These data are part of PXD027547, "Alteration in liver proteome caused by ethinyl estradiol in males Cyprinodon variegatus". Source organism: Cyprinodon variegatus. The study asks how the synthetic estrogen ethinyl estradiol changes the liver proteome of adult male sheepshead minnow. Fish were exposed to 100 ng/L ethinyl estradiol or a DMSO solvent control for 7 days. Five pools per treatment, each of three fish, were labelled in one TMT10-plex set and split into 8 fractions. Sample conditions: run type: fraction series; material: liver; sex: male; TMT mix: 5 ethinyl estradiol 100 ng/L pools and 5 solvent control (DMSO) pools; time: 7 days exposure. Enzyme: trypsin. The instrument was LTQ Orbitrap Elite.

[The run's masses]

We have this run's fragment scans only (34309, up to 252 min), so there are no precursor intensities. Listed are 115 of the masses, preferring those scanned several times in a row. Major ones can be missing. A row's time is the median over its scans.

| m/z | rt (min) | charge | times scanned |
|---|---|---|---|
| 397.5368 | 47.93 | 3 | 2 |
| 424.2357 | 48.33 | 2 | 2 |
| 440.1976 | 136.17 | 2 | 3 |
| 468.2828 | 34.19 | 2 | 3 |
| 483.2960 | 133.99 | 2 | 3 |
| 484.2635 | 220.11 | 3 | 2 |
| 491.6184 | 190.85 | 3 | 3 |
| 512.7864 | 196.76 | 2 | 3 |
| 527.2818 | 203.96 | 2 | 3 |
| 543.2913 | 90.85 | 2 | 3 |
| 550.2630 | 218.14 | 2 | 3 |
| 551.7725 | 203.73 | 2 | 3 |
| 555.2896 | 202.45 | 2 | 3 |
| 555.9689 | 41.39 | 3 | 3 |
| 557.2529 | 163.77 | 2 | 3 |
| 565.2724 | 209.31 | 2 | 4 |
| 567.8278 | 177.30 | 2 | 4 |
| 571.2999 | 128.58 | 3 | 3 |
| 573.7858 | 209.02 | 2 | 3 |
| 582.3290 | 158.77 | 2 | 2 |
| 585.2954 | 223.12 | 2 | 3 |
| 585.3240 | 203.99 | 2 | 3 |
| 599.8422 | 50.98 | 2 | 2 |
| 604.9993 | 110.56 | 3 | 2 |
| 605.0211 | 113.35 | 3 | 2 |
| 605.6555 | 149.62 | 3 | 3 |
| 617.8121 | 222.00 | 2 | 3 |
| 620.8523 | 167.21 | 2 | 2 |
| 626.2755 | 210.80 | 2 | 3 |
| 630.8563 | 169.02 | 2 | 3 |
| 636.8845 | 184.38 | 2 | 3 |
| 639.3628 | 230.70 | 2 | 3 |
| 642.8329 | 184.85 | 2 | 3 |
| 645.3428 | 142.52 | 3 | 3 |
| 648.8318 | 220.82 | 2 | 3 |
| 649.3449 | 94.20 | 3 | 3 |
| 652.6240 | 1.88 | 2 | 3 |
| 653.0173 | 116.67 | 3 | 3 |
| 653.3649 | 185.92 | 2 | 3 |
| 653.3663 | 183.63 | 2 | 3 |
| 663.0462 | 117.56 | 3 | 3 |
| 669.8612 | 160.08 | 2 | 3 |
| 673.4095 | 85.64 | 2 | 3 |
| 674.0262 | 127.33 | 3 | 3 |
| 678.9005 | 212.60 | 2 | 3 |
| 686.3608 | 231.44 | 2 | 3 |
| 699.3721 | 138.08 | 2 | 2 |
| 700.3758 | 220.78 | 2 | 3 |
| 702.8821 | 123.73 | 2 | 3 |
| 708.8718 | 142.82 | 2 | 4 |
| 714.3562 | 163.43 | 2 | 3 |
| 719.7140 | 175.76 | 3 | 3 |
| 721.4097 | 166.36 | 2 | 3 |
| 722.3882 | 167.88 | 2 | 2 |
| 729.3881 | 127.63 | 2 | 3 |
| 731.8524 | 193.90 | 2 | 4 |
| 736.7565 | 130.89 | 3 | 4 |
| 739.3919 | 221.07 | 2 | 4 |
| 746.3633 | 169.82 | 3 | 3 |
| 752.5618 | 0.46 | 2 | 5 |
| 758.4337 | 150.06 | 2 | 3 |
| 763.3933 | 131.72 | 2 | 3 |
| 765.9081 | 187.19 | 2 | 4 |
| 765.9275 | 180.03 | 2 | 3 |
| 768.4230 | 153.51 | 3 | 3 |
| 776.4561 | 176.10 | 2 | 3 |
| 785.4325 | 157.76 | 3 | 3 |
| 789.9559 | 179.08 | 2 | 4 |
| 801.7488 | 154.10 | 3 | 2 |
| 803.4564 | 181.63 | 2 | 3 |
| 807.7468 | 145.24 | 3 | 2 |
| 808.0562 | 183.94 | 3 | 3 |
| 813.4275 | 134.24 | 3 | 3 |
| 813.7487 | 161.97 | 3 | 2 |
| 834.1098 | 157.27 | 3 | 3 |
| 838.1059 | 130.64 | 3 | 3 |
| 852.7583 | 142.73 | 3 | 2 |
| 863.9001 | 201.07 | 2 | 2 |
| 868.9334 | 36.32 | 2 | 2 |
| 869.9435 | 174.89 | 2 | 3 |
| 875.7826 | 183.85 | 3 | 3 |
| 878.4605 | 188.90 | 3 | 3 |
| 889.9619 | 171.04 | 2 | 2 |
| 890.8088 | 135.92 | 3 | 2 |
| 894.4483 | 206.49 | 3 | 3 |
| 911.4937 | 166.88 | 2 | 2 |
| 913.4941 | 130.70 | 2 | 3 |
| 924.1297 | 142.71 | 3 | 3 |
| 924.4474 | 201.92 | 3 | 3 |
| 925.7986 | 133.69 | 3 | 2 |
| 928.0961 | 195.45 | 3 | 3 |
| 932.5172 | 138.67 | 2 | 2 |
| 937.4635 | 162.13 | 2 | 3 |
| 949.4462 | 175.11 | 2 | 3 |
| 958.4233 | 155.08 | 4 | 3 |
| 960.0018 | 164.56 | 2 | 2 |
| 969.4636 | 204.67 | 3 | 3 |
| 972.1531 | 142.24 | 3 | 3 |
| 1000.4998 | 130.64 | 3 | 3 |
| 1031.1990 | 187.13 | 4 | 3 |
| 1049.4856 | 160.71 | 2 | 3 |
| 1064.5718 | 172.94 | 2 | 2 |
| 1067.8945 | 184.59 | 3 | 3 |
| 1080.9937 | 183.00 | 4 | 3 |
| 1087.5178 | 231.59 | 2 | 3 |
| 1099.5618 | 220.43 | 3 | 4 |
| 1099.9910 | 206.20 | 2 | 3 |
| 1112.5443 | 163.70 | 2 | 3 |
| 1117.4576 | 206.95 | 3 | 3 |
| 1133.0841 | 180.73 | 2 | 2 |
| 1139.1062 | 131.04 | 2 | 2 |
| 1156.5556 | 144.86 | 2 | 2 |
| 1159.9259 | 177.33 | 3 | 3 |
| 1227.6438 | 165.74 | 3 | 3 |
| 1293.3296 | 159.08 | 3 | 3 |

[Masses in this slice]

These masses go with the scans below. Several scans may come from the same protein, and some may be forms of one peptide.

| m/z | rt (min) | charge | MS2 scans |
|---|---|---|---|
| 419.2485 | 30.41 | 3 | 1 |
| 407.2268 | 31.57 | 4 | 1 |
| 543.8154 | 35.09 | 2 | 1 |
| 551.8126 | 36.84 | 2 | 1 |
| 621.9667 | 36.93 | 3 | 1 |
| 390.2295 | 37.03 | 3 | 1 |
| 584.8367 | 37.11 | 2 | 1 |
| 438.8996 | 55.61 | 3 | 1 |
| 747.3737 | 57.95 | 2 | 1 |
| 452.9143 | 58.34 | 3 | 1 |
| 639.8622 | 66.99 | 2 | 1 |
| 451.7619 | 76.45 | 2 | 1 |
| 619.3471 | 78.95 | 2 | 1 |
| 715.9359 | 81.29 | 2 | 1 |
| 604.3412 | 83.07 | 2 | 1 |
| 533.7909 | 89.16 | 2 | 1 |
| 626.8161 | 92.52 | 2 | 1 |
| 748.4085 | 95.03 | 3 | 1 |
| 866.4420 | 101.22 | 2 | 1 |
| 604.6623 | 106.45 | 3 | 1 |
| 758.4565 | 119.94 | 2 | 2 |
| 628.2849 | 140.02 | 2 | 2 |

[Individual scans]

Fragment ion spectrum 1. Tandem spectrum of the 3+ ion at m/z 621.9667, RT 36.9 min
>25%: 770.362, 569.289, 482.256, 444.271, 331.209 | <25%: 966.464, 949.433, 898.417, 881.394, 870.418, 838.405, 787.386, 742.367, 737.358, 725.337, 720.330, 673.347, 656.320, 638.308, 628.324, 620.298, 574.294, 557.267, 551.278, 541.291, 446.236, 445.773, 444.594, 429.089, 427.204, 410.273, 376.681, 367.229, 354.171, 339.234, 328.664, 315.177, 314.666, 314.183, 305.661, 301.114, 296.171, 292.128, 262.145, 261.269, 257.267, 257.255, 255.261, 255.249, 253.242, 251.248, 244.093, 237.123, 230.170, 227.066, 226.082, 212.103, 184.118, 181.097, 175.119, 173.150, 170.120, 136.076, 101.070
Explained peaks:
* 175.119 = y1
* 331.209 = y3
* 446.236 = y4
* 574.294 = y5
* 737.358 = y6
* 838.405 = y7
* 966.464 = y8
* 367.229 = b1
* 184.118 = b1++
* 482.256 = b2
* 569.289 = b3
* 656.320 = b4
* 328.664 = b4++
* 770.362 = b5
* 898.417 = b6
* 314.183 = y3-NH3
* 557.267 = y5-NH3
* 720.330 = y6-NH3
* 949.433 = y8-NH3
* 551.278 = b3-H2O
* 638.308 = b4-H2O
* 376.681 = b5-H2O++
* 881.394 = b6-NH3
* 339.234 = a1
* 541.291 = a3
* 628.324 = a4
* 742.367 = a5
* 244.093 = int(QD)
* 292.128 = int(YQ)
* 301.114 = int(QDG)
* 101.070 = imm Q
* 136.076 = imm Y
* 230.170 = intact tag
Candidates:
  [TMT6plex]-HDSSNQQTYQDGVR [99%]

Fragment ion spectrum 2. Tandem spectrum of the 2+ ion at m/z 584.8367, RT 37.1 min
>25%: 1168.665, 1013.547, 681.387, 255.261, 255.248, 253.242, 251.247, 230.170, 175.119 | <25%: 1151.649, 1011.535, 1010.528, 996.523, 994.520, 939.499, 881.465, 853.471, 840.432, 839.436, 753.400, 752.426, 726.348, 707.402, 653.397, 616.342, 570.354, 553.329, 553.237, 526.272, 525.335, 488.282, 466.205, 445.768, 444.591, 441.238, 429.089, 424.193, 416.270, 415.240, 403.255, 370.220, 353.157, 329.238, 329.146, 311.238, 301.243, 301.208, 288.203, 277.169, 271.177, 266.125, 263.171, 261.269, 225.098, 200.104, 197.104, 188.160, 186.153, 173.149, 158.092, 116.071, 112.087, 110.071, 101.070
Explained peaks:
* 175.119 = y1
* 288.203 = y2
* 488.282 = y4
* 616.342 = y5
* 753.400 = y6
* 840.432 = y7
* 329.238 = b1
* 416.270 = b2
* 553.329 = b3
* 681.387 = b4
* 752.426 = b5
* 881.465 = b6
* 441.238 = b6++
* 158.092 = y1-NH3
* 271.177 = y2-NH3
* 301.243 = a1
* 525.335 = a3
* 653.397 = a4
* 853.471 = a6
* 1168.665 = parent
* 329.146 = int(QAE)
* 353.157 = int(SHQ)
* 424.193 = int(SHQA)
* 466.205 = int(HQAE)
* 101.070 = imm Q
* 110.071 = imm H
* 112.087 = imm R-NH3
* 230.170 = intact tag
Candidates:
  [TMT6plex]-VSHQAELR [99%]

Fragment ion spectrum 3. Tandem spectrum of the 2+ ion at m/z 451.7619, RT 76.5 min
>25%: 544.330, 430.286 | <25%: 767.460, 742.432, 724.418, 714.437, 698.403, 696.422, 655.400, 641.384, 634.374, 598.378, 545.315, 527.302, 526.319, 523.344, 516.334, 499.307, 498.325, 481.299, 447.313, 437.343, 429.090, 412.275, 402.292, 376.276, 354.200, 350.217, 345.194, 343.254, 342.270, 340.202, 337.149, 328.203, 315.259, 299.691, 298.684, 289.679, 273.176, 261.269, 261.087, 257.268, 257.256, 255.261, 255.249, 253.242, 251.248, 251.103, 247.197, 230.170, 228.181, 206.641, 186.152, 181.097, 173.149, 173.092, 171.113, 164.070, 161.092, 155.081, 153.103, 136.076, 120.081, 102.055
Explained peaks:
* 161.092 = y2
* 343.254 = b1
* 430.286 = b2
* 544.330 = b3
* 641.384 = b4
* 742.432 = b5
* 412.275 = b2-H2O
* 526.319 = b3-H2O
* 527.302 = b3-NH3
* 724.418 = b5-H2O
* 315.259 = a1
* 402.292 = a2
* 516.334 = a3
* 714.437 = a5
* 155.081 = int(TA-H2O)
* 173.092 = int(TA)
* 230.170 = intact tag
Candidates:
  [TMT6plex]-ISNPTAA [90%]

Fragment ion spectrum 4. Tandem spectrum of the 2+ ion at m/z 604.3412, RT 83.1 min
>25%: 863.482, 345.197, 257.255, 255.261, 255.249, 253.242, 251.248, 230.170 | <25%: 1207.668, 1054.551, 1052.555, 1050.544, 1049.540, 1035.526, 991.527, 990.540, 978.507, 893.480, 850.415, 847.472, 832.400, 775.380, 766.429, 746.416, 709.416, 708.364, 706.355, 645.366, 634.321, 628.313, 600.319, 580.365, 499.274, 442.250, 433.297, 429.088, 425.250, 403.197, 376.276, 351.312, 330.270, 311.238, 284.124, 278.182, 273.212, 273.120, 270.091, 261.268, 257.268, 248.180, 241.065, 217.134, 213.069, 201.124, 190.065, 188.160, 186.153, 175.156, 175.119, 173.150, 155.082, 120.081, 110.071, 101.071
Explained peaks:
* 376.276 = y1
* 433.297 = y2
* 580.365 = y3
* 766.429 = y5
* 863.482 = y6
* 345.197 = b1
* 442.250 = b2
* 499.274 = b3
* 628.313 = b4
* 775.380 = b5
* 832.400 = b6
* 600.319 = a4
* 1207.668 = parent
* 284.124 = int(PGE)
* 120.081 = imm F
* 230.170 = intact tag
Candidates:
  [TMT6plex]-DPGEFGK[TMT6plex] [99%]

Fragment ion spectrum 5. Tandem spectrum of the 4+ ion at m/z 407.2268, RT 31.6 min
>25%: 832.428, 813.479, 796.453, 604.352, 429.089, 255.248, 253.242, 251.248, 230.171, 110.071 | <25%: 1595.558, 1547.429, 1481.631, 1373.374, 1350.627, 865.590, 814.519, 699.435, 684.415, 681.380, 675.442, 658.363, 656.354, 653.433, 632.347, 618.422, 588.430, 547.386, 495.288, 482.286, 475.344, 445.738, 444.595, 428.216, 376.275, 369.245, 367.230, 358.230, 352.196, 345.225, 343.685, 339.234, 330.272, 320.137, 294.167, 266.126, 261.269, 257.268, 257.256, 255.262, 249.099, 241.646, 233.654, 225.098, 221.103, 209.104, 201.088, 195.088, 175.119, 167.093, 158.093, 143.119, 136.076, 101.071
Explained peaks:
* 175.119 = y1
* 345.225 = y3
* 482.286 = y4
* 241.646 = y4++
* 681.380 = y6
* 367.230 = b1
* 495.288 = b2
* 632.347 = b3
* 352.196 = b4++
* 832.428 = b5
* 158.093 = y1-NH3
* 343.685 = b4-NH3++
* 339.234 = a1
* 604.352 = a3
* 101.071 = imm Q
* 110.071 = imm H
* 230.171 = intact tag
Candidates:
  [TMT6plex]-HQHAELAQHAVR [99%]

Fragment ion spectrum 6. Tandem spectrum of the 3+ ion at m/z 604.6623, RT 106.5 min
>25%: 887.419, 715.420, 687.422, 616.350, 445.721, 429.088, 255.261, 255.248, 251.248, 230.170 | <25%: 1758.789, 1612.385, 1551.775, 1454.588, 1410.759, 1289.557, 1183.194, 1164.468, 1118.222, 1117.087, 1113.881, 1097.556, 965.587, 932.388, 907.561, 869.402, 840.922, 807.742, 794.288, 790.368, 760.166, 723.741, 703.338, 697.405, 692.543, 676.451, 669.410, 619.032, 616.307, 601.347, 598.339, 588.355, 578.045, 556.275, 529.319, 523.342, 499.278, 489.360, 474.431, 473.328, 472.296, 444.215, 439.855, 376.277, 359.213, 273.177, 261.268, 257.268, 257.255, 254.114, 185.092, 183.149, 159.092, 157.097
Explained peaks:
* 616.307 = y5
* 703.338 = y6
* 790.368 = y7
* 887.419 = y8
* 444.215 = y8++
* 1097.556 = y10
* 359.213 = b1
* 472.296 = b2
* 529.319 = b3
* 616.350 = b4
* 715.420 = b5
* 869.402 = y8-H2O
* 598.339 = b4-H2O
* 697.405 = b5-H2O
* 588.355 = a4
* 687.422 = a5
* 230.170 = intact tag
Candidates:
  [TMT6plex]-ELGSVPLPSSPSEQR [99%]

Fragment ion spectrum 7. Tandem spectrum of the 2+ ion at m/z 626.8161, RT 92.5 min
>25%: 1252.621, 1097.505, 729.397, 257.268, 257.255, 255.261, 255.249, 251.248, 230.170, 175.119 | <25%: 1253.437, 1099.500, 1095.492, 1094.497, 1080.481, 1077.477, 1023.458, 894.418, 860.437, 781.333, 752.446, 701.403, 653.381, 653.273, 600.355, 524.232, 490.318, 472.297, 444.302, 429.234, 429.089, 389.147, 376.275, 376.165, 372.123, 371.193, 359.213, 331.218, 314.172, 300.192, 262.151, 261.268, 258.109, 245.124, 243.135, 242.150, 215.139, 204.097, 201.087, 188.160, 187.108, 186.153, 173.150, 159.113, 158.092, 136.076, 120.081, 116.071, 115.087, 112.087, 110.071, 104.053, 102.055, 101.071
Explained peaks:
* 175.119 = y1
* 262.151 = y2
* 524.232 = y4
* 653.273 = y5
* 781.333 = y6
* 894.418 = y7
* 359.213 = b1
* 472.297 = b2
* 600.355 = b3
* 729.397 = b4
* 860.437 = b5
* 158.092 = y1-NH3
* 245.124 = y2-NH3
* 376.165 = y3-NH3
* 331.218 = a1
* 444.302 = a2
* 701.403 = a4
* 1252.621 = parent
* 371.193 = int(LQE)
* 389.147 = int(QEM)
* 101.071 = imm Q
* 102.055 = imm E
* 104.053 = imm M
* 112.087 = imm R-NH3
* 230.170 = intact tag
Candidates:
  [TMT6plex]-ELQEMMSR [99%]

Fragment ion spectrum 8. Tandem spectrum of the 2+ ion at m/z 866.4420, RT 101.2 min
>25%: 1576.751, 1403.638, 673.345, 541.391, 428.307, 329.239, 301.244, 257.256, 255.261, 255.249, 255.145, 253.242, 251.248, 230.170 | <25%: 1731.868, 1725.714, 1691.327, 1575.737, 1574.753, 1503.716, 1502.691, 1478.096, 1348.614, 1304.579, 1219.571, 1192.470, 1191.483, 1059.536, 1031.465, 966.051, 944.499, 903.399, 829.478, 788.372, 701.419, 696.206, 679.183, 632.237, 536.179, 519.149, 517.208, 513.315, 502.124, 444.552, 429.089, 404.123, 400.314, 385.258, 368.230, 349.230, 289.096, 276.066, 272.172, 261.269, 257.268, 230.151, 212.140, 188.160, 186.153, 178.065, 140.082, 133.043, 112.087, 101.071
Explained peaks:
* 272.172 = y2
* 385.258 = y3
* 513.315 = y4
* 673.345 = y5
* 788.372 = y6
* 903.399 = y7
* 1031.465 = y8
* 1191.483 = y9
* 1304.579 = y10
* 1403.638 = y11
* 329.239 = b1
* 428.307 = b2
* 541.391 = b3
* 701.419 = b4
* 829.478 = b5
* 944.499 = b6
* 1059.536 = b7
* 1219.571 = b8
* 255.145 = y2-NH3
* 368.230 = y3-NH3
* 301.244 = a1
* 400.314 = a2
* 1731.868 = parent
* 404.123 = int(C[Carbamidomethyl]QD)
* 517.208 = int(LC[Carbamidomethyl]QD)
* 519.149 = int(C[Carbamidomethyl]QDD)
* 101.071 = imm Q
* 112.087 = imm R-NH3
* 133.043 = imm C(cam)
* 230.170 = intact tag
Candidates:
  [TMT6plex]-VVLC[Carbamidomethyl]QDDC[Carbamidomethyl]QLPR [99%]

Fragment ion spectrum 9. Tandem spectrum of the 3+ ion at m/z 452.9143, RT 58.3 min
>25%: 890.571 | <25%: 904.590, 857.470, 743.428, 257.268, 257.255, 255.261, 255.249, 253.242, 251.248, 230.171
Explained peaks:
* 743.428 = b4
* 857.470 = b5
* 230.171 = intact tag
Candidates:
  [TMT6plex]-RLEDNPMPR [90%]

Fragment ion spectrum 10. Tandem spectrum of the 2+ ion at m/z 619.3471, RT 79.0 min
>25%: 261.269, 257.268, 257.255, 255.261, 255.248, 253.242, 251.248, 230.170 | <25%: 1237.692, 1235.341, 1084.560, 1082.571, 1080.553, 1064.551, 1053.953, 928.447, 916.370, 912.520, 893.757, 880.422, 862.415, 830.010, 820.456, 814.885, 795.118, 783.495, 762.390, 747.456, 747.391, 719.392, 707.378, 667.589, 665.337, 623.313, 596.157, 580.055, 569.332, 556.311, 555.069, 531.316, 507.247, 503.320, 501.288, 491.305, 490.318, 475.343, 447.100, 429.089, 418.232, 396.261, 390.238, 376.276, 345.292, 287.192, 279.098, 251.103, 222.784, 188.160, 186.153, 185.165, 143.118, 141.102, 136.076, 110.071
Explained peaks:
* 376.276 = y1
* 491.305 = y2
* 707.378 = y4
* 820.456 = y5
* 287.192 = b1
* 418.232 = b2
* 531.316 = b3
* 747.391 = b5
* 862.415 = b6
* 390.238 = a2
* 503.320 = a3
* 719.392 = a5
* 1237.692 = parent
* 230.170 = intact tag
Candidates:
  [TMT6plex]-GMLSEDK[TMT6plex] [60%]

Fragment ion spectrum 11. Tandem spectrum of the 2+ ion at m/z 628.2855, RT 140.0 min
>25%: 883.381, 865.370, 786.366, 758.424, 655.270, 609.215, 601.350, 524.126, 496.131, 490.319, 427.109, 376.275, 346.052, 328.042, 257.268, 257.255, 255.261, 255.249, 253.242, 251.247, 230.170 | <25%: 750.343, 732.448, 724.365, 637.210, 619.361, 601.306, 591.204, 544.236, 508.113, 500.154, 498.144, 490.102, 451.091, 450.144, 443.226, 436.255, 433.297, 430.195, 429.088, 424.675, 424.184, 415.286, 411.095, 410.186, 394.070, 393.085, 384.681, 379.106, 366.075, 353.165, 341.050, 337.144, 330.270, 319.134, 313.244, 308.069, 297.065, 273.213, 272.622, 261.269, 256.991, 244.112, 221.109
Explained peaks: nothing assigned
Candidates: unknown

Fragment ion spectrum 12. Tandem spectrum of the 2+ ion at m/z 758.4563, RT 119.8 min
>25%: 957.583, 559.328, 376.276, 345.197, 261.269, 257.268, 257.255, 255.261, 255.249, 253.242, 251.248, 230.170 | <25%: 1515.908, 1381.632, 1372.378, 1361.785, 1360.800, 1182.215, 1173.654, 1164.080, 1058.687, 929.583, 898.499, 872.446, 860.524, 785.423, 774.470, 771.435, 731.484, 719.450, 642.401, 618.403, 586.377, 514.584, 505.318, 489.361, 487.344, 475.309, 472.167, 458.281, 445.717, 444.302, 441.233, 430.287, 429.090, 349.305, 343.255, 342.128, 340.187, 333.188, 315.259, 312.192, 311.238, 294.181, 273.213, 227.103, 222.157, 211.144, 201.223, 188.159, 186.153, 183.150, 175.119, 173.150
Explained peaks:
* 376.276 = y1
* 505.318 = y2
* 618.403 = y3
* 731.484 = y4
* 860.524 = y5
* 957.583 = y6
* 1173.654 = y8
* 343.255 = b1
* 444.302 = b2
* 559.328 = b3
* 785.423 = b5
* 898.499 = b6
* 315.259 = a1
* 1515.908 = parent
* 230.170 = intact tag
Candidates:
  [TMT6plex]-ITDPEILEK[TMT6plex] [99%]

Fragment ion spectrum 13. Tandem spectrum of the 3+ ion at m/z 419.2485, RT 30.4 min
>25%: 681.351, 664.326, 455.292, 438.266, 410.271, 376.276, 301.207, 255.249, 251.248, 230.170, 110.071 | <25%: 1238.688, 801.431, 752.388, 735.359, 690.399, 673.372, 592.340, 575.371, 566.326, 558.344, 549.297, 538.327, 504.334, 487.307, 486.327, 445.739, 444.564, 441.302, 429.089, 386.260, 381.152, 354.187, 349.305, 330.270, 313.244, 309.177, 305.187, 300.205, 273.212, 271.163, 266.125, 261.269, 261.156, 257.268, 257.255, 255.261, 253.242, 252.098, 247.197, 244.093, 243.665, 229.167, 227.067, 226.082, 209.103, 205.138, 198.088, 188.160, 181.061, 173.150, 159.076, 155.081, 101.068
Explained peaks:
* 376.276 = y1
* 504.334 = y2
* 575.371 = y3
* 690.399 = y4
* 301.207 = b1
* 438.266 = b2
* 566.326 = b3
* 681.351 = b4
* 752.388 = b5
* 486.327 = y2-H2O
* 487.307 = y2-NH3
* 558.344 = y3-NH3
* 673.372 = y4-NH3
* 801.431 = y5-NH3
* 549.297 = b3-NH3
* 664.326 = b4-NH3
* 735.359 = b5-NH3
* 273.212 = a1
* 410.271 = a2
* 538.327 = a3
* 244.093 = int(QD)
* 266.125 = int(HQ)
* 381.152 = int(HQD)
* 110.071 = imm H
* 230.170 = intact tag
Candidates:
  [TMT6plex]-AHQDAQK[TMT6plex] [90%]

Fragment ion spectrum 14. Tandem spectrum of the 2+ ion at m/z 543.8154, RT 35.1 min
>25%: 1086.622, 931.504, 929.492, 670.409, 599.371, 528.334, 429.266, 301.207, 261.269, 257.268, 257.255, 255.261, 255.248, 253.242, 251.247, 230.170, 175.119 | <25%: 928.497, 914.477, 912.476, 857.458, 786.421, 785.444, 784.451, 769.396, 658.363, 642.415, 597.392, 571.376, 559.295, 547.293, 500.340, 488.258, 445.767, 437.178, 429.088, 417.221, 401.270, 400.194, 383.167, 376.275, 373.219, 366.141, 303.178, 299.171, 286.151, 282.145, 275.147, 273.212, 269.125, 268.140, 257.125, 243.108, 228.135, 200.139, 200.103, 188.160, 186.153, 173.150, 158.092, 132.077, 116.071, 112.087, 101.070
Explained peaks:
* 175.119 = y1
* 303.178 = y2
* 417.221 = y3
* 488.258 = y4
* 559.295 = y5
* 658.363 = y6
* 786.421 = y7
* 301.207 = b1
* 429.266 = b2
* 528.334 = b3
* 599.371 = b4
* 670.409 = b5
* 784.451 = b6
* 158.092 = y1-NH3
* 286.151 = y2-NH3
* 400.194 = y3-NH3
* 769.396 = y7-NH3
* 273.212 = a1
* 401.270 = a2
* 500.340 = a3
* 571.376 = a4
* 642.415 = a5
* 1086.622 = parent
* 257.125 = int(AAN)
* 299.171 = int(QVA)
* 101.070 = imm Q
* 112.087 = imm R-NH3
* 230.170 = intact tag
Candidates:
  [TMT6plex]-AQVAANQR [99%]

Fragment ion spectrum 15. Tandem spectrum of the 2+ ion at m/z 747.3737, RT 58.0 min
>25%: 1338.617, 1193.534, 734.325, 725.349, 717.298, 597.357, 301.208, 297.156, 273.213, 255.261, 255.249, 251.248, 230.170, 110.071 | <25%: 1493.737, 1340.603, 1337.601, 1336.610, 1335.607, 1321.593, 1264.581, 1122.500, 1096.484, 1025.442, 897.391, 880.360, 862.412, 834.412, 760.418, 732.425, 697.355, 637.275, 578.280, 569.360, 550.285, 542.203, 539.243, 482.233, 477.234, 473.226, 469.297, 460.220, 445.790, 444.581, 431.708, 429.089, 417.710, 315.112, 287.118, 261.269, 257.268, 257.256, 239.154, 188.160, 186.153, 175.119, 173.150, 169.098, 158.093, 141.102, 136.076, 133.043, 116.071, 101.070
Explained peaks:
* 175.119 = y1
* 637.275 = y6
* 734.325 = y7
* 897.391 = y8
* 1025.442 = y9
* 1096.484 = y10
* 1193.534 = y11
* 301.208 = b1
* 469.297 = b3
* 597.357 = b4
* 760.418 = b5
* 158.093 = y1-NH3
* 717.298 = y7-NH3
* 880.360 = y8-NH3
* 273.213 = a1
* 569.360 = a4
* 732.425 = a5
* 1493.737 = parent
* 297.156 = int(PAQ)
* 315.112 = int(PGC[Carbamidomethyl])
* 460.220 = int(PAQY)
* 101.070 = imm Q
* 133.043 = imm C(cam)
* 136.076 = imm Y
* 230.170 = intact tag
Candidates:
  [TMT6plex]-APAQYPGC[Carbamidomethyl]SGTR [99%]

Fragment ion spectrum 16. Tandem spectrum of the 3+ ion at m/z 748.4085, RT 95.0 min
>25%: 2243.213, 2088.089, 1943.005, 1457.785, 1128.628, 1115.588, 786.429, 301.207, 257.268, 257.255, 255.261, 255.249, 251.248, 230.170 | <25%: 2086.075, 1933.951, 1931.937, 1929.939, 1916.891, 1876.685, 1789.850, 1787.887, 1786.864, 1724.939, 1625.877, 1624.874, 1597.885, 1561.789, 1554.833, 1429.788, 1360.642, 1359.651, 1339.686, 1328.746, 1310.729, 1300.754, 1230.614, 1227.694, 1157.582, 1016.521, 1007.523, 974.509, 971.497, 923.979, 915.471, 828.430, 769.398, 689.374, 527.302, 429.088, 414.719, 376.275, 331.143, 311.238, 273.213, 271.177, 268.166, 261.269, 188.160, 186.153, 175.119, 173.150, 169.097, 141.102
Explained peaks:
* 175.119 = y1
* 689.374 = y6
* 786.429 = y7
* 915.471 = y8
* 1016.521 = y9
* 1115.588 = y10
* 1230.614 = y11
* 1359.651 = y12
* 1943.005 = y15
* 301.207 = b1
* 527.302 = b3
* 1128.628 = b6
* 1227.694 = b7
* 1328.746 = b8
* 1457.785 = b9
* 1554.833 = b10
* 1625.877 = b11
* 1724.939 = b12
* 271.177 = y2-NH3
* 769.398 = y7-NH3
* 1310.729 = b8-H2O
* 273.213 = a1
* 1300.754 = a8
* 1429.788 = a9
* 1597.885 = a11
* 2243.213 = parent
* 268.166 = int(PAV)
* 331.143 = int(AVC[Carbamidomethyl])
* 828.430 = int(PEK[TMT6plex]ED)
* 230.170 = intact tag
Candidates:
  [TMT6plex]-APEK[TMT6plex]EDVTEPAVC[Carbamidomethyl]ALR [99%]

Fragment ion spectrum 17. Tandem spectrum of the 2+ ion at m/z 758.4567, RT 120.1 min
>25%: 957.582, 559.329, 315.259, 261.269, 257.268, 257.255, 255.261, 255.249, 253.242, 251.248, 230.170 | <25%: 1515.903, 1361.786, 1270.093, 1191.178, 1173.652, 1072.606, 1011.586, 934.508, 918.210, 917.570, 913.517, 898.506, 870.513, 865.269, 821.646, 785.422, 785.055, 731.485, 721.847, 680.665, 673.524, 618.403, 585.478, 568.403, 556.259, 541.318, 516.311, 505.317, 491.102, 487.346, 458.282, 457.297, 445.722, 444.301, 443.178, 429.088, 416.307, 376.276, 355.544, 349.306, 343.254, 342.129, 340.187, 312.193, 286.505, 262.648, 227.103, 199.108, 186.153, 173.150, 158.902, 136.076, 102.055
Same precursor as scan 12 and at about the same time. The peaks in common include that scan's b5, b6, y1, y2, y3, y4, y6 and y8.
Explained peaks:
* 376.276 = y1
* 505.317 = y2
* 618.403 = y3
* 731.485 = y4
* 957.582 = y6
* 1072.606 = y7
* 1173.652 = y8
* 343.254 = b1
* 444.301 = b2
* 559.329 = b3
* 785.422 = b5
* 898.506 = b6
* 1011.586 = b7
* 541.318 = b3-H2O
* 315.259 = a1
* 416.307 = a2
* 870.513 = a6
* 1515.903 = parent
* 340.187 = int(PEI)
* 342.129 = int(DPE)
* 443.178 = int(TDPE)
* 102.055 = imm E
* 230.170 = intact tag
Candidates:
  [TMT6plex]-ITDPEILEK[TMT6plex] [99%]

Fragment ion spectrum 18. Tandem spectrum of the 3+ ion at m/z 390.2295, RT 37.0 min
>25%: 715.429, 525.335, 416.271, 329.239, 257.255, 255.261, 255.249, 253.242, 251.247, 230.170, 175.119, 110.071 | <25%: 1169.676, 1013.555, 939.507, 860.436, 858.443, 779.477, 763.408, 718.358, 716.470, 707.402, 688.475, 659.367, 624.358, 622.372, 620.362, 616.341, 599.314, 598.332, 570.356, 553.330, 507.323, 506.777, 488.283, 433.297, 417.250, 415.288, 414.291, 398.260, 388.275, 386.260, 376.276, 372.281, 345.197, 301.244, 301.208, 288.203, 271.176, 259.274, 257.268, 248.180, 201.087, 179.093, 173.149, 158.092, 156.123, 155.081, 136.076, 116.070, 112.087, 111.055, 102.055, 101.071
The same neutral mass as scan 2, in a different charge state and at about the same time. Recurring here: that scan's b1, b2, b3, y1, y2, y4 and y5.
Explained peaks:
* 175.119 = y1
* 288.203 = y2
* 417.250 = y3
* 488.283 = y4
* 616.341 = y5
* 329.239 = b1
* 416.271 = b2
* 553.330 = b3
* 158.092 = y1-NH3
* 271.176 = y2-NH3
* 598.332 = y5-H2O
* 599.314 = y5-NH3
* 398.260 = b2-H2O
* 301.244 = a1
* 388.275 = a2
* 525.335 = a3
* 101.071 = imm Q
* 102.055 = imm E
* 110.071 = imm H
* 112.087 = imm R-NH3
* 230.170 = intact tag
Candidates:
  [TMT6plex]-VSHQAELR [90%]

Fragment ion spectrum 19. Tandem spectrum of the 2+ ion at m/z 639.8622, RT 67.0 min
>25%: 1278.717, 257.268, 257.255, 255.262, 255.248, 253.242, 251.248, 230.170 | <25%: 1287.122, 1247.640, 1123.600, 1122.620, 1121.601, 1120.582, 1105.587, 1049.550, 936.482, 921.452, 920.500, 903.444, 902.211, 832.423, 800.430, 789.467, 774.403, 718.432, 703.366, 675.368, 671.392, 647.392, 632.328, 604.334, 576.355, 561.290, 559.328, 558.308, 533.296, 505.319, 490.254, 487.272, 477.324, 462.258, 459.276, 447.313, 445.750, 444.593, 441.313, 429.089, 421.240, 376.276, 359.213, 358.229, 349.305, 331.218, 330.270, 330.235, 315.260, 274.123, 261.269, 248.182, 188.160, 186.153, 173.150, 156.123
Explained peaks:
* 376.276 = y1
* 505.319 = y2
* 576.355 = y3
* 647.392 = y4
* 718.432 = y5
* 789.467 = y6
* 920.500 = y7
* 359.213 = b1
* 490.254 = b2
* 561.290 = b3
* 632.328 = b4
* 703.366 = b5
* 774.403 = b6
* 903.444 = b7
* 559.328 = y3-NH3
* 331.218 = a1
* 462.258 = a2
* 533.296 = a3
* 604.334 = a4
* 675.368 = a5
* 1278.717 = parent
* 230.170 = intact tag
Candidates:
  [TMT6plex]-EMAAAAEK[TMT6plex] [99%]

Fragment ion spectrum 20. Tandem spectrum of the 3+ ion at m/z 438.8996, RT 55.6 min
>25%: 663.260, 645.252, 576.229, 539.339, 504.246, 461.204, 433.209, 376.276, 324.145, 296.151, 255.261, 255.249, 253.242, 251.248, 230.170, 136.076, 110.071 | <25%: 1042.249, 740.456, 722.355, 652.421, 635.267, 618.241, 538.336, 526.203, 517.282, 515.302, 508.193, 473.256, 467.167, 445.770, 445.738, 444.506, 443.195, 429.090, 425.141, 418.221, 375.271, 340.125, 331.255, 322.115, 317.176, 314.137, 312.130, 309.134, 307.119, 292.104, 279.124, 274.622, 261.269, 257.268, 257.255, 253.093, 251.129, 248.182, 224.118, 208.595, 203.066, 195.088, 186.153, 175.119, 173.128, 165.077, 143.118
Explained peaks:
* 376.276 = y1
* 539.339 = y2
* 652.421 = y3
* 324.145 = b2
* 461.204 = b3
* 576.229 = b4
* 663.260 = b5
* 443.195 = b3-H2O
* 645.252 = b5-H2O
* 296.151 = a2
* 433.209 = a3
* 635.267 = a5
* 203.066 = int(DS)
* 253.093 = int(HD)
* 322.115 = int(HDS-H2O)
* 340.125 = int(HDS)
* 526.203 = int(WHDS)
* 110.071 = imm H
* 136.076 = imm Y
* 230.170 = intact tag
Candidates:
  HWHDSLYK[TMT6plex] [99%]

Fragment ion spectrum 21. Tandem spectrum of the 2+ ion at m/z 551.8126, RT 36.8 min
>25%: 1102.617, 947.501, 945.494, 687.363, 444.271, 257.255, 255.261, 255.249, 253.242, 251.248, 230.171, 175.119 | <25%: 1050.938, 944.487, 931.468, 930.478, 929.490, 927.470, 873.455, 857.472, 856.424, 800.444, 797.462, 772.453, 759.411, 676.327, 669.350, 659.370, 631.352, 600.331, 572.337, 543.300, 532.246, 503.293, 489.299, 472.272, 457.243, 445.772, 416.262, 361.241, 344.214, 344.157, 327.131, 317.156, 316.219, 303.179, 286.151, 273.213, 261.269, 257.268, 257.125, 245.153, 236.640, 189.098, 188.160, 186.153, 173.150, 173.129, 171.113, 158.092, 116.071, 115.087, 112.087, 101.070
Explained peaks:
* 175.119 = y1
* 303.179 = y3
* 416.262 = y4
* 503.293 = y5
* 631.352 = y6
* 759.411 = y7
* 344.214 = b1
* 472.272 = b2
* 600.331 = b3
* 687.363 = b4
* 800.444 = b5
* 857.472 = b6
* 158.092 = y1-NH3
* 286.151 = y3-NH3
* 669.350 = b4-H2O
* 316.219 = a1
* 572.337 = a3
* 659.370 = a4
* 772.453 = a5
* 543.300 = parent-NH3++
* 1102.617 = parent
* 344.157 = int(QQS)
* 457.243 = int(QQSI)
* 101.070 = imm Q
* 112.087 = imm R-NH3
* 230.171 = intact tag
Candidates:
  [TMT6plex]-NQQSIGAR [99%]

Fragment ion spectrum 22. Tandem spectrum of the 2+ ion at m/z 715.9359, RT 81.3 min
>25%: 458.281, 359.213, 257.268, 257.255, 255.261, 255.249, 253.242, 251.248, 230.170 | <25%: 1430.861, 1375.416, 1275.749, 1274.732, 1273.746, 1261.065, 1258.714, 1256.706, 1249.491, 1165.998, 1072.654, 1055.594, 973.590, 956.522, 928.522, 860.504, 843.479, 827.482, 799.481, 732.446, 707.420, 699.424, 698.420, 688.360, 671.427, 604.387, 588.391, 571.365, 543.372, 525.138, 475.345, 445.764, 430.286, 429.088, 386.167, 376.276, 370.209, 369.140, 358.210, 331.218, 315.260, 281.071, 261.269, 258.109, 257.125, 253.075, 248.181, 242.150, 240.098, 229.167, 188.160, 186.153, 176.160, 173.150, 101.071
Explained peaks:
* 376.276 = y1
* 475.345 = y2
* 604.387 = y3
* 732.446 = y4
* 860.504 = y5
* 973.590 = y6
* 1072.654 = y7
* 359.213 = b1
* 458.281 = b2
* 571.365 = b3
* 699.424 = b4
* 827.482 = b5
* 956.522 = b6
* 1055.594 = b7
* 358.210 = y4-NH3++
* 843.479 = y5-NH3
* 331.218 = a1
* 430.286 = a2
* 543.372 = a3
* 671.427 = a4
* 707.420 = parent-NH3++
* 1430.861 = parent
* 370.209 = int(IQQ)
* 386.167 = int(QQE)
* 101.071 = imm Q
* 230.170 = intact tag
Candidates:
  [TMT6plex]-EVIQQEVK[TMT6plex] [99%]

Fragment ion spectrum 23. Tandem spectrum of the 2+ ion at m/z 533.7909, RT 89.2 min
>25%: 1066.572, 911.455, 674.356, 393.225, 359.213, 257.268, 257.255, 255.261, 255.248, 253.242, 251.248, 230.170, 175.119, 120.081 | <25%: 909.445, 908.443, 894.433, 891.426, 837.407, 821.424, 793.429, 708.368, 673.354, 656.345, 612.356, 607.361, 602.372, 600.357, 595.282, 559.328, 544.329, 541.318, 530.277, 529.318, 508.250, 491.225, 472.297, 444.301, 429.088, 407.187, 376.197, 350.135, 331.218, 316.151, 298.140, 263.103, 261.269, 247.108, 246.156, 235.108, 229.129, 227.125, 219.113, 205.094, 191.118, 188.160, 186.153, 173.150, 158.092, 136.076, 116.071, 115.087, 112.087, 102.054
Explained peaks:
* 175.119 = y1
* 246.156 = y2
* 393.225 = y3
* 508.250 = y4
* 595.282 = y5
* 708.368 = y6
* 359.213 = b1
* 472.297 = b2
* 559.328 = b3
* 674.356 = b4
* 821.424 = b5
* 158.092 = y1-NH3
* 229.129 = y2-NH3
* 376.197 = y3-NH3
* 491.225 = y4-NH3
* 541.318 = b3-H2O
* 656.345 = b4-H2O
* 331.218 = a1
* 444.301 = a2
* 793.429 = a5
* 1066.572 = parent
* 191.118 = int(FA-CO)
* 219.113 = int(FA)
* 235.108 = int(DF-CO)
* 263.103 = int(DF)
* 298.140 = int(LSD-H2O)
* 316.151 = int(LSD)
* 350.135 = int(SDF)
* 102.054 = imm E
* 112.087 = imm R-NH3
* 120.081 = imm F
* 230.170 = intact tag
Candidates:
  [TMT6plex]-ELSDFAR [99%]

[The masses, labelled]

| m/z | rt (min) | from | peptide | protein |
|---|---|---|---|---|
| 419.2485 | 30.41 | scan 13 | [TMT6plex]-AHQDAQK[TMT6plex] | Junction plakoglobin a (A0A3Q2EG32) |
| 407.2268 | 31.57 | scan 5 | [TMT6plex]-HQHAELAQHAVR | Junction plakoglobin a (A0A3Q2EG32) |
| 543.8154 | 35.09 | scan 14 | [TMT6plex]-AQVAANQR | 5-oxoprolinase, ATP-hydrolysing (A0A3Q2DXQ3) |
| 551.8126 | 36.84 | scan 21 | [TMT6plex]-NQQSIGAR | Basic leucine zipper and W2 domains 1a (A0A3Q2DK10) |
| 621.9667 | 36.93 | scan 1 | [TMT6plex]-HDSSNQQTYQDGVR | Junction plakoglobin a (A0A3Q2EG32) |
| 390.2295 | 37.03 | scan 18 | [TMT6plex]-VSHQAELR | Serpin domain-containing protein (A0A3Q2DLZ7) |
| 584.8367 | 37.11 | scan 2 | [TMT6plex]-VSHQAELR | Serpin domain-containing protein (A0A3Q2DLZ7) |
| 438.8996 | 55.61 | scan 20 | HWHDSLYK[TMT6plex] | Serpin domain-containing protein (A0A3Q2DLZ7) |
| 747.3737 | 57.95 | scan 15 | [TMT6plex]-APAQYPGC[Carbamidomethyl]SGTR | 5-oxoprolinase, ATP-hydrolysing (A0A3Q2DXQ3) |
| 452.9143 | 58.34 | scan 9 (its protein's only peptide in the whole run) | [TMT6plex]-RLEDNPMPR | Peptidase M20 domain containing 1, tandem duplicate 2 (A0A3Q2GB45) (rests on one peptide) |
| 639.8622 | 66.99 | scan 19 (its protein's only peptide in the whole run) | [TMT6plex]-EMAAAAEK[TMT6plex] | 3-hydroxyisobutyrate dehydrogenase (A0A3Q2E582) (rests on one peptide) |
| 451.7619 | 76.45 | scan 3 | [TMT6plex]-ISNPTAA | Serpin domain-containing protein (A0A3Q2DLZ7) |
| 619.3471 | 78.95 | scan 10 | [TMT6plex]-GMLSEDK[TMT6plex] (uncertain) | Ubiquitin family domain containing 1 (A0A3Q2EB07), if the peptide is right |
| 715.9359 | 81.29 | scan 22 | [TMT6plex]-EVIQQEVK[TMT6plex] | Ubiquitin family domain containing 1 (A0A3Q2EB07) |
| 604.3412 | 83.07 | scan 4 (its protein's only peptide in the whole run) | [TMT6plex]-DPGEFGK[TMT6plex] | Beta-2-microglobulin-like (A0A3Q2CFM1) (rests on one peptide) |
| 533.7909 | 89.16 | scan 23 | [TMT6plex]-ELSDFAR | Basic leucine zipper and W2 domains 1a (A0A3Q2DK10) |
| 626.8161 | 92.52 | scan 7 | [TMT6plex]-ELQEMMSR | Basic leucine zipper and W2 domains 1a (A0A3Q2DK10) |
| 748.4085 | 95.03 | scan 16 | [TMT6plex]-APEK[TMT6plex]EDVTEPAVC[Carbamidomethyl]ALR | Junction plakoglobin a (A0A3Q2EG32) |
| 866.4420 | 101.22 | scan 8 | [TMT6plex]-VVLC[Carbamidomethyl]QDDC[Carbamidomethyl]QLPR | 5-oxoprolinase, ATP-hydrolysing (A0A3Q2DXQ3) |
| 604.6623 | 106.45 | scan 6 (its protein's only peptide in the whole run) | [TMT6plex]-ELGSVPLPSSPSEQR | Syntaxin-12 (A0A3Q2D9J0) (rests on one peptide) |
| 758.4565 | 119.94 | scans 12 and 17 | [TMT6plex]-ITDPEILEK[TMT6plex] | 5-oxoprolinase, ATP-hydrolysing (A0A3Q2DXQ3) |
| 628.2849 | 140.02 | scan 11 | not assigned | - |

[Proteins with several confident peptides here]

- Scans 1, 5, 13 and 16: 4 peptides of Junction plakoglobin a (A0A3Q2EG32). These scans cover residues 434-449, 455-466 and 523-543 of its 724 residues.
- Scans 2, 3, 18 and 20: 3 peptides of Serpin domain-containing protein (A0A3Q2DLZ7). These scans cover residues 286-293, 344-351 and 400-406 of its 406 residues.
- Scans 7, 21 and 23: 3 peptides of Basic leucine zipper and W2 domains 1a (A0A3Q2DK10). These scans cover residues 240-254 and 260-267 of its 419 residues.
- Scans 8, 12, 14, 15 and 17: 4 peptides of 5-oxoprolinase, ATP-hydrolysing (A0A3Q2DXQ3). These scans cover residues 140-151, 925-936, 947-954 and 1166-1174 of its 1311 residues.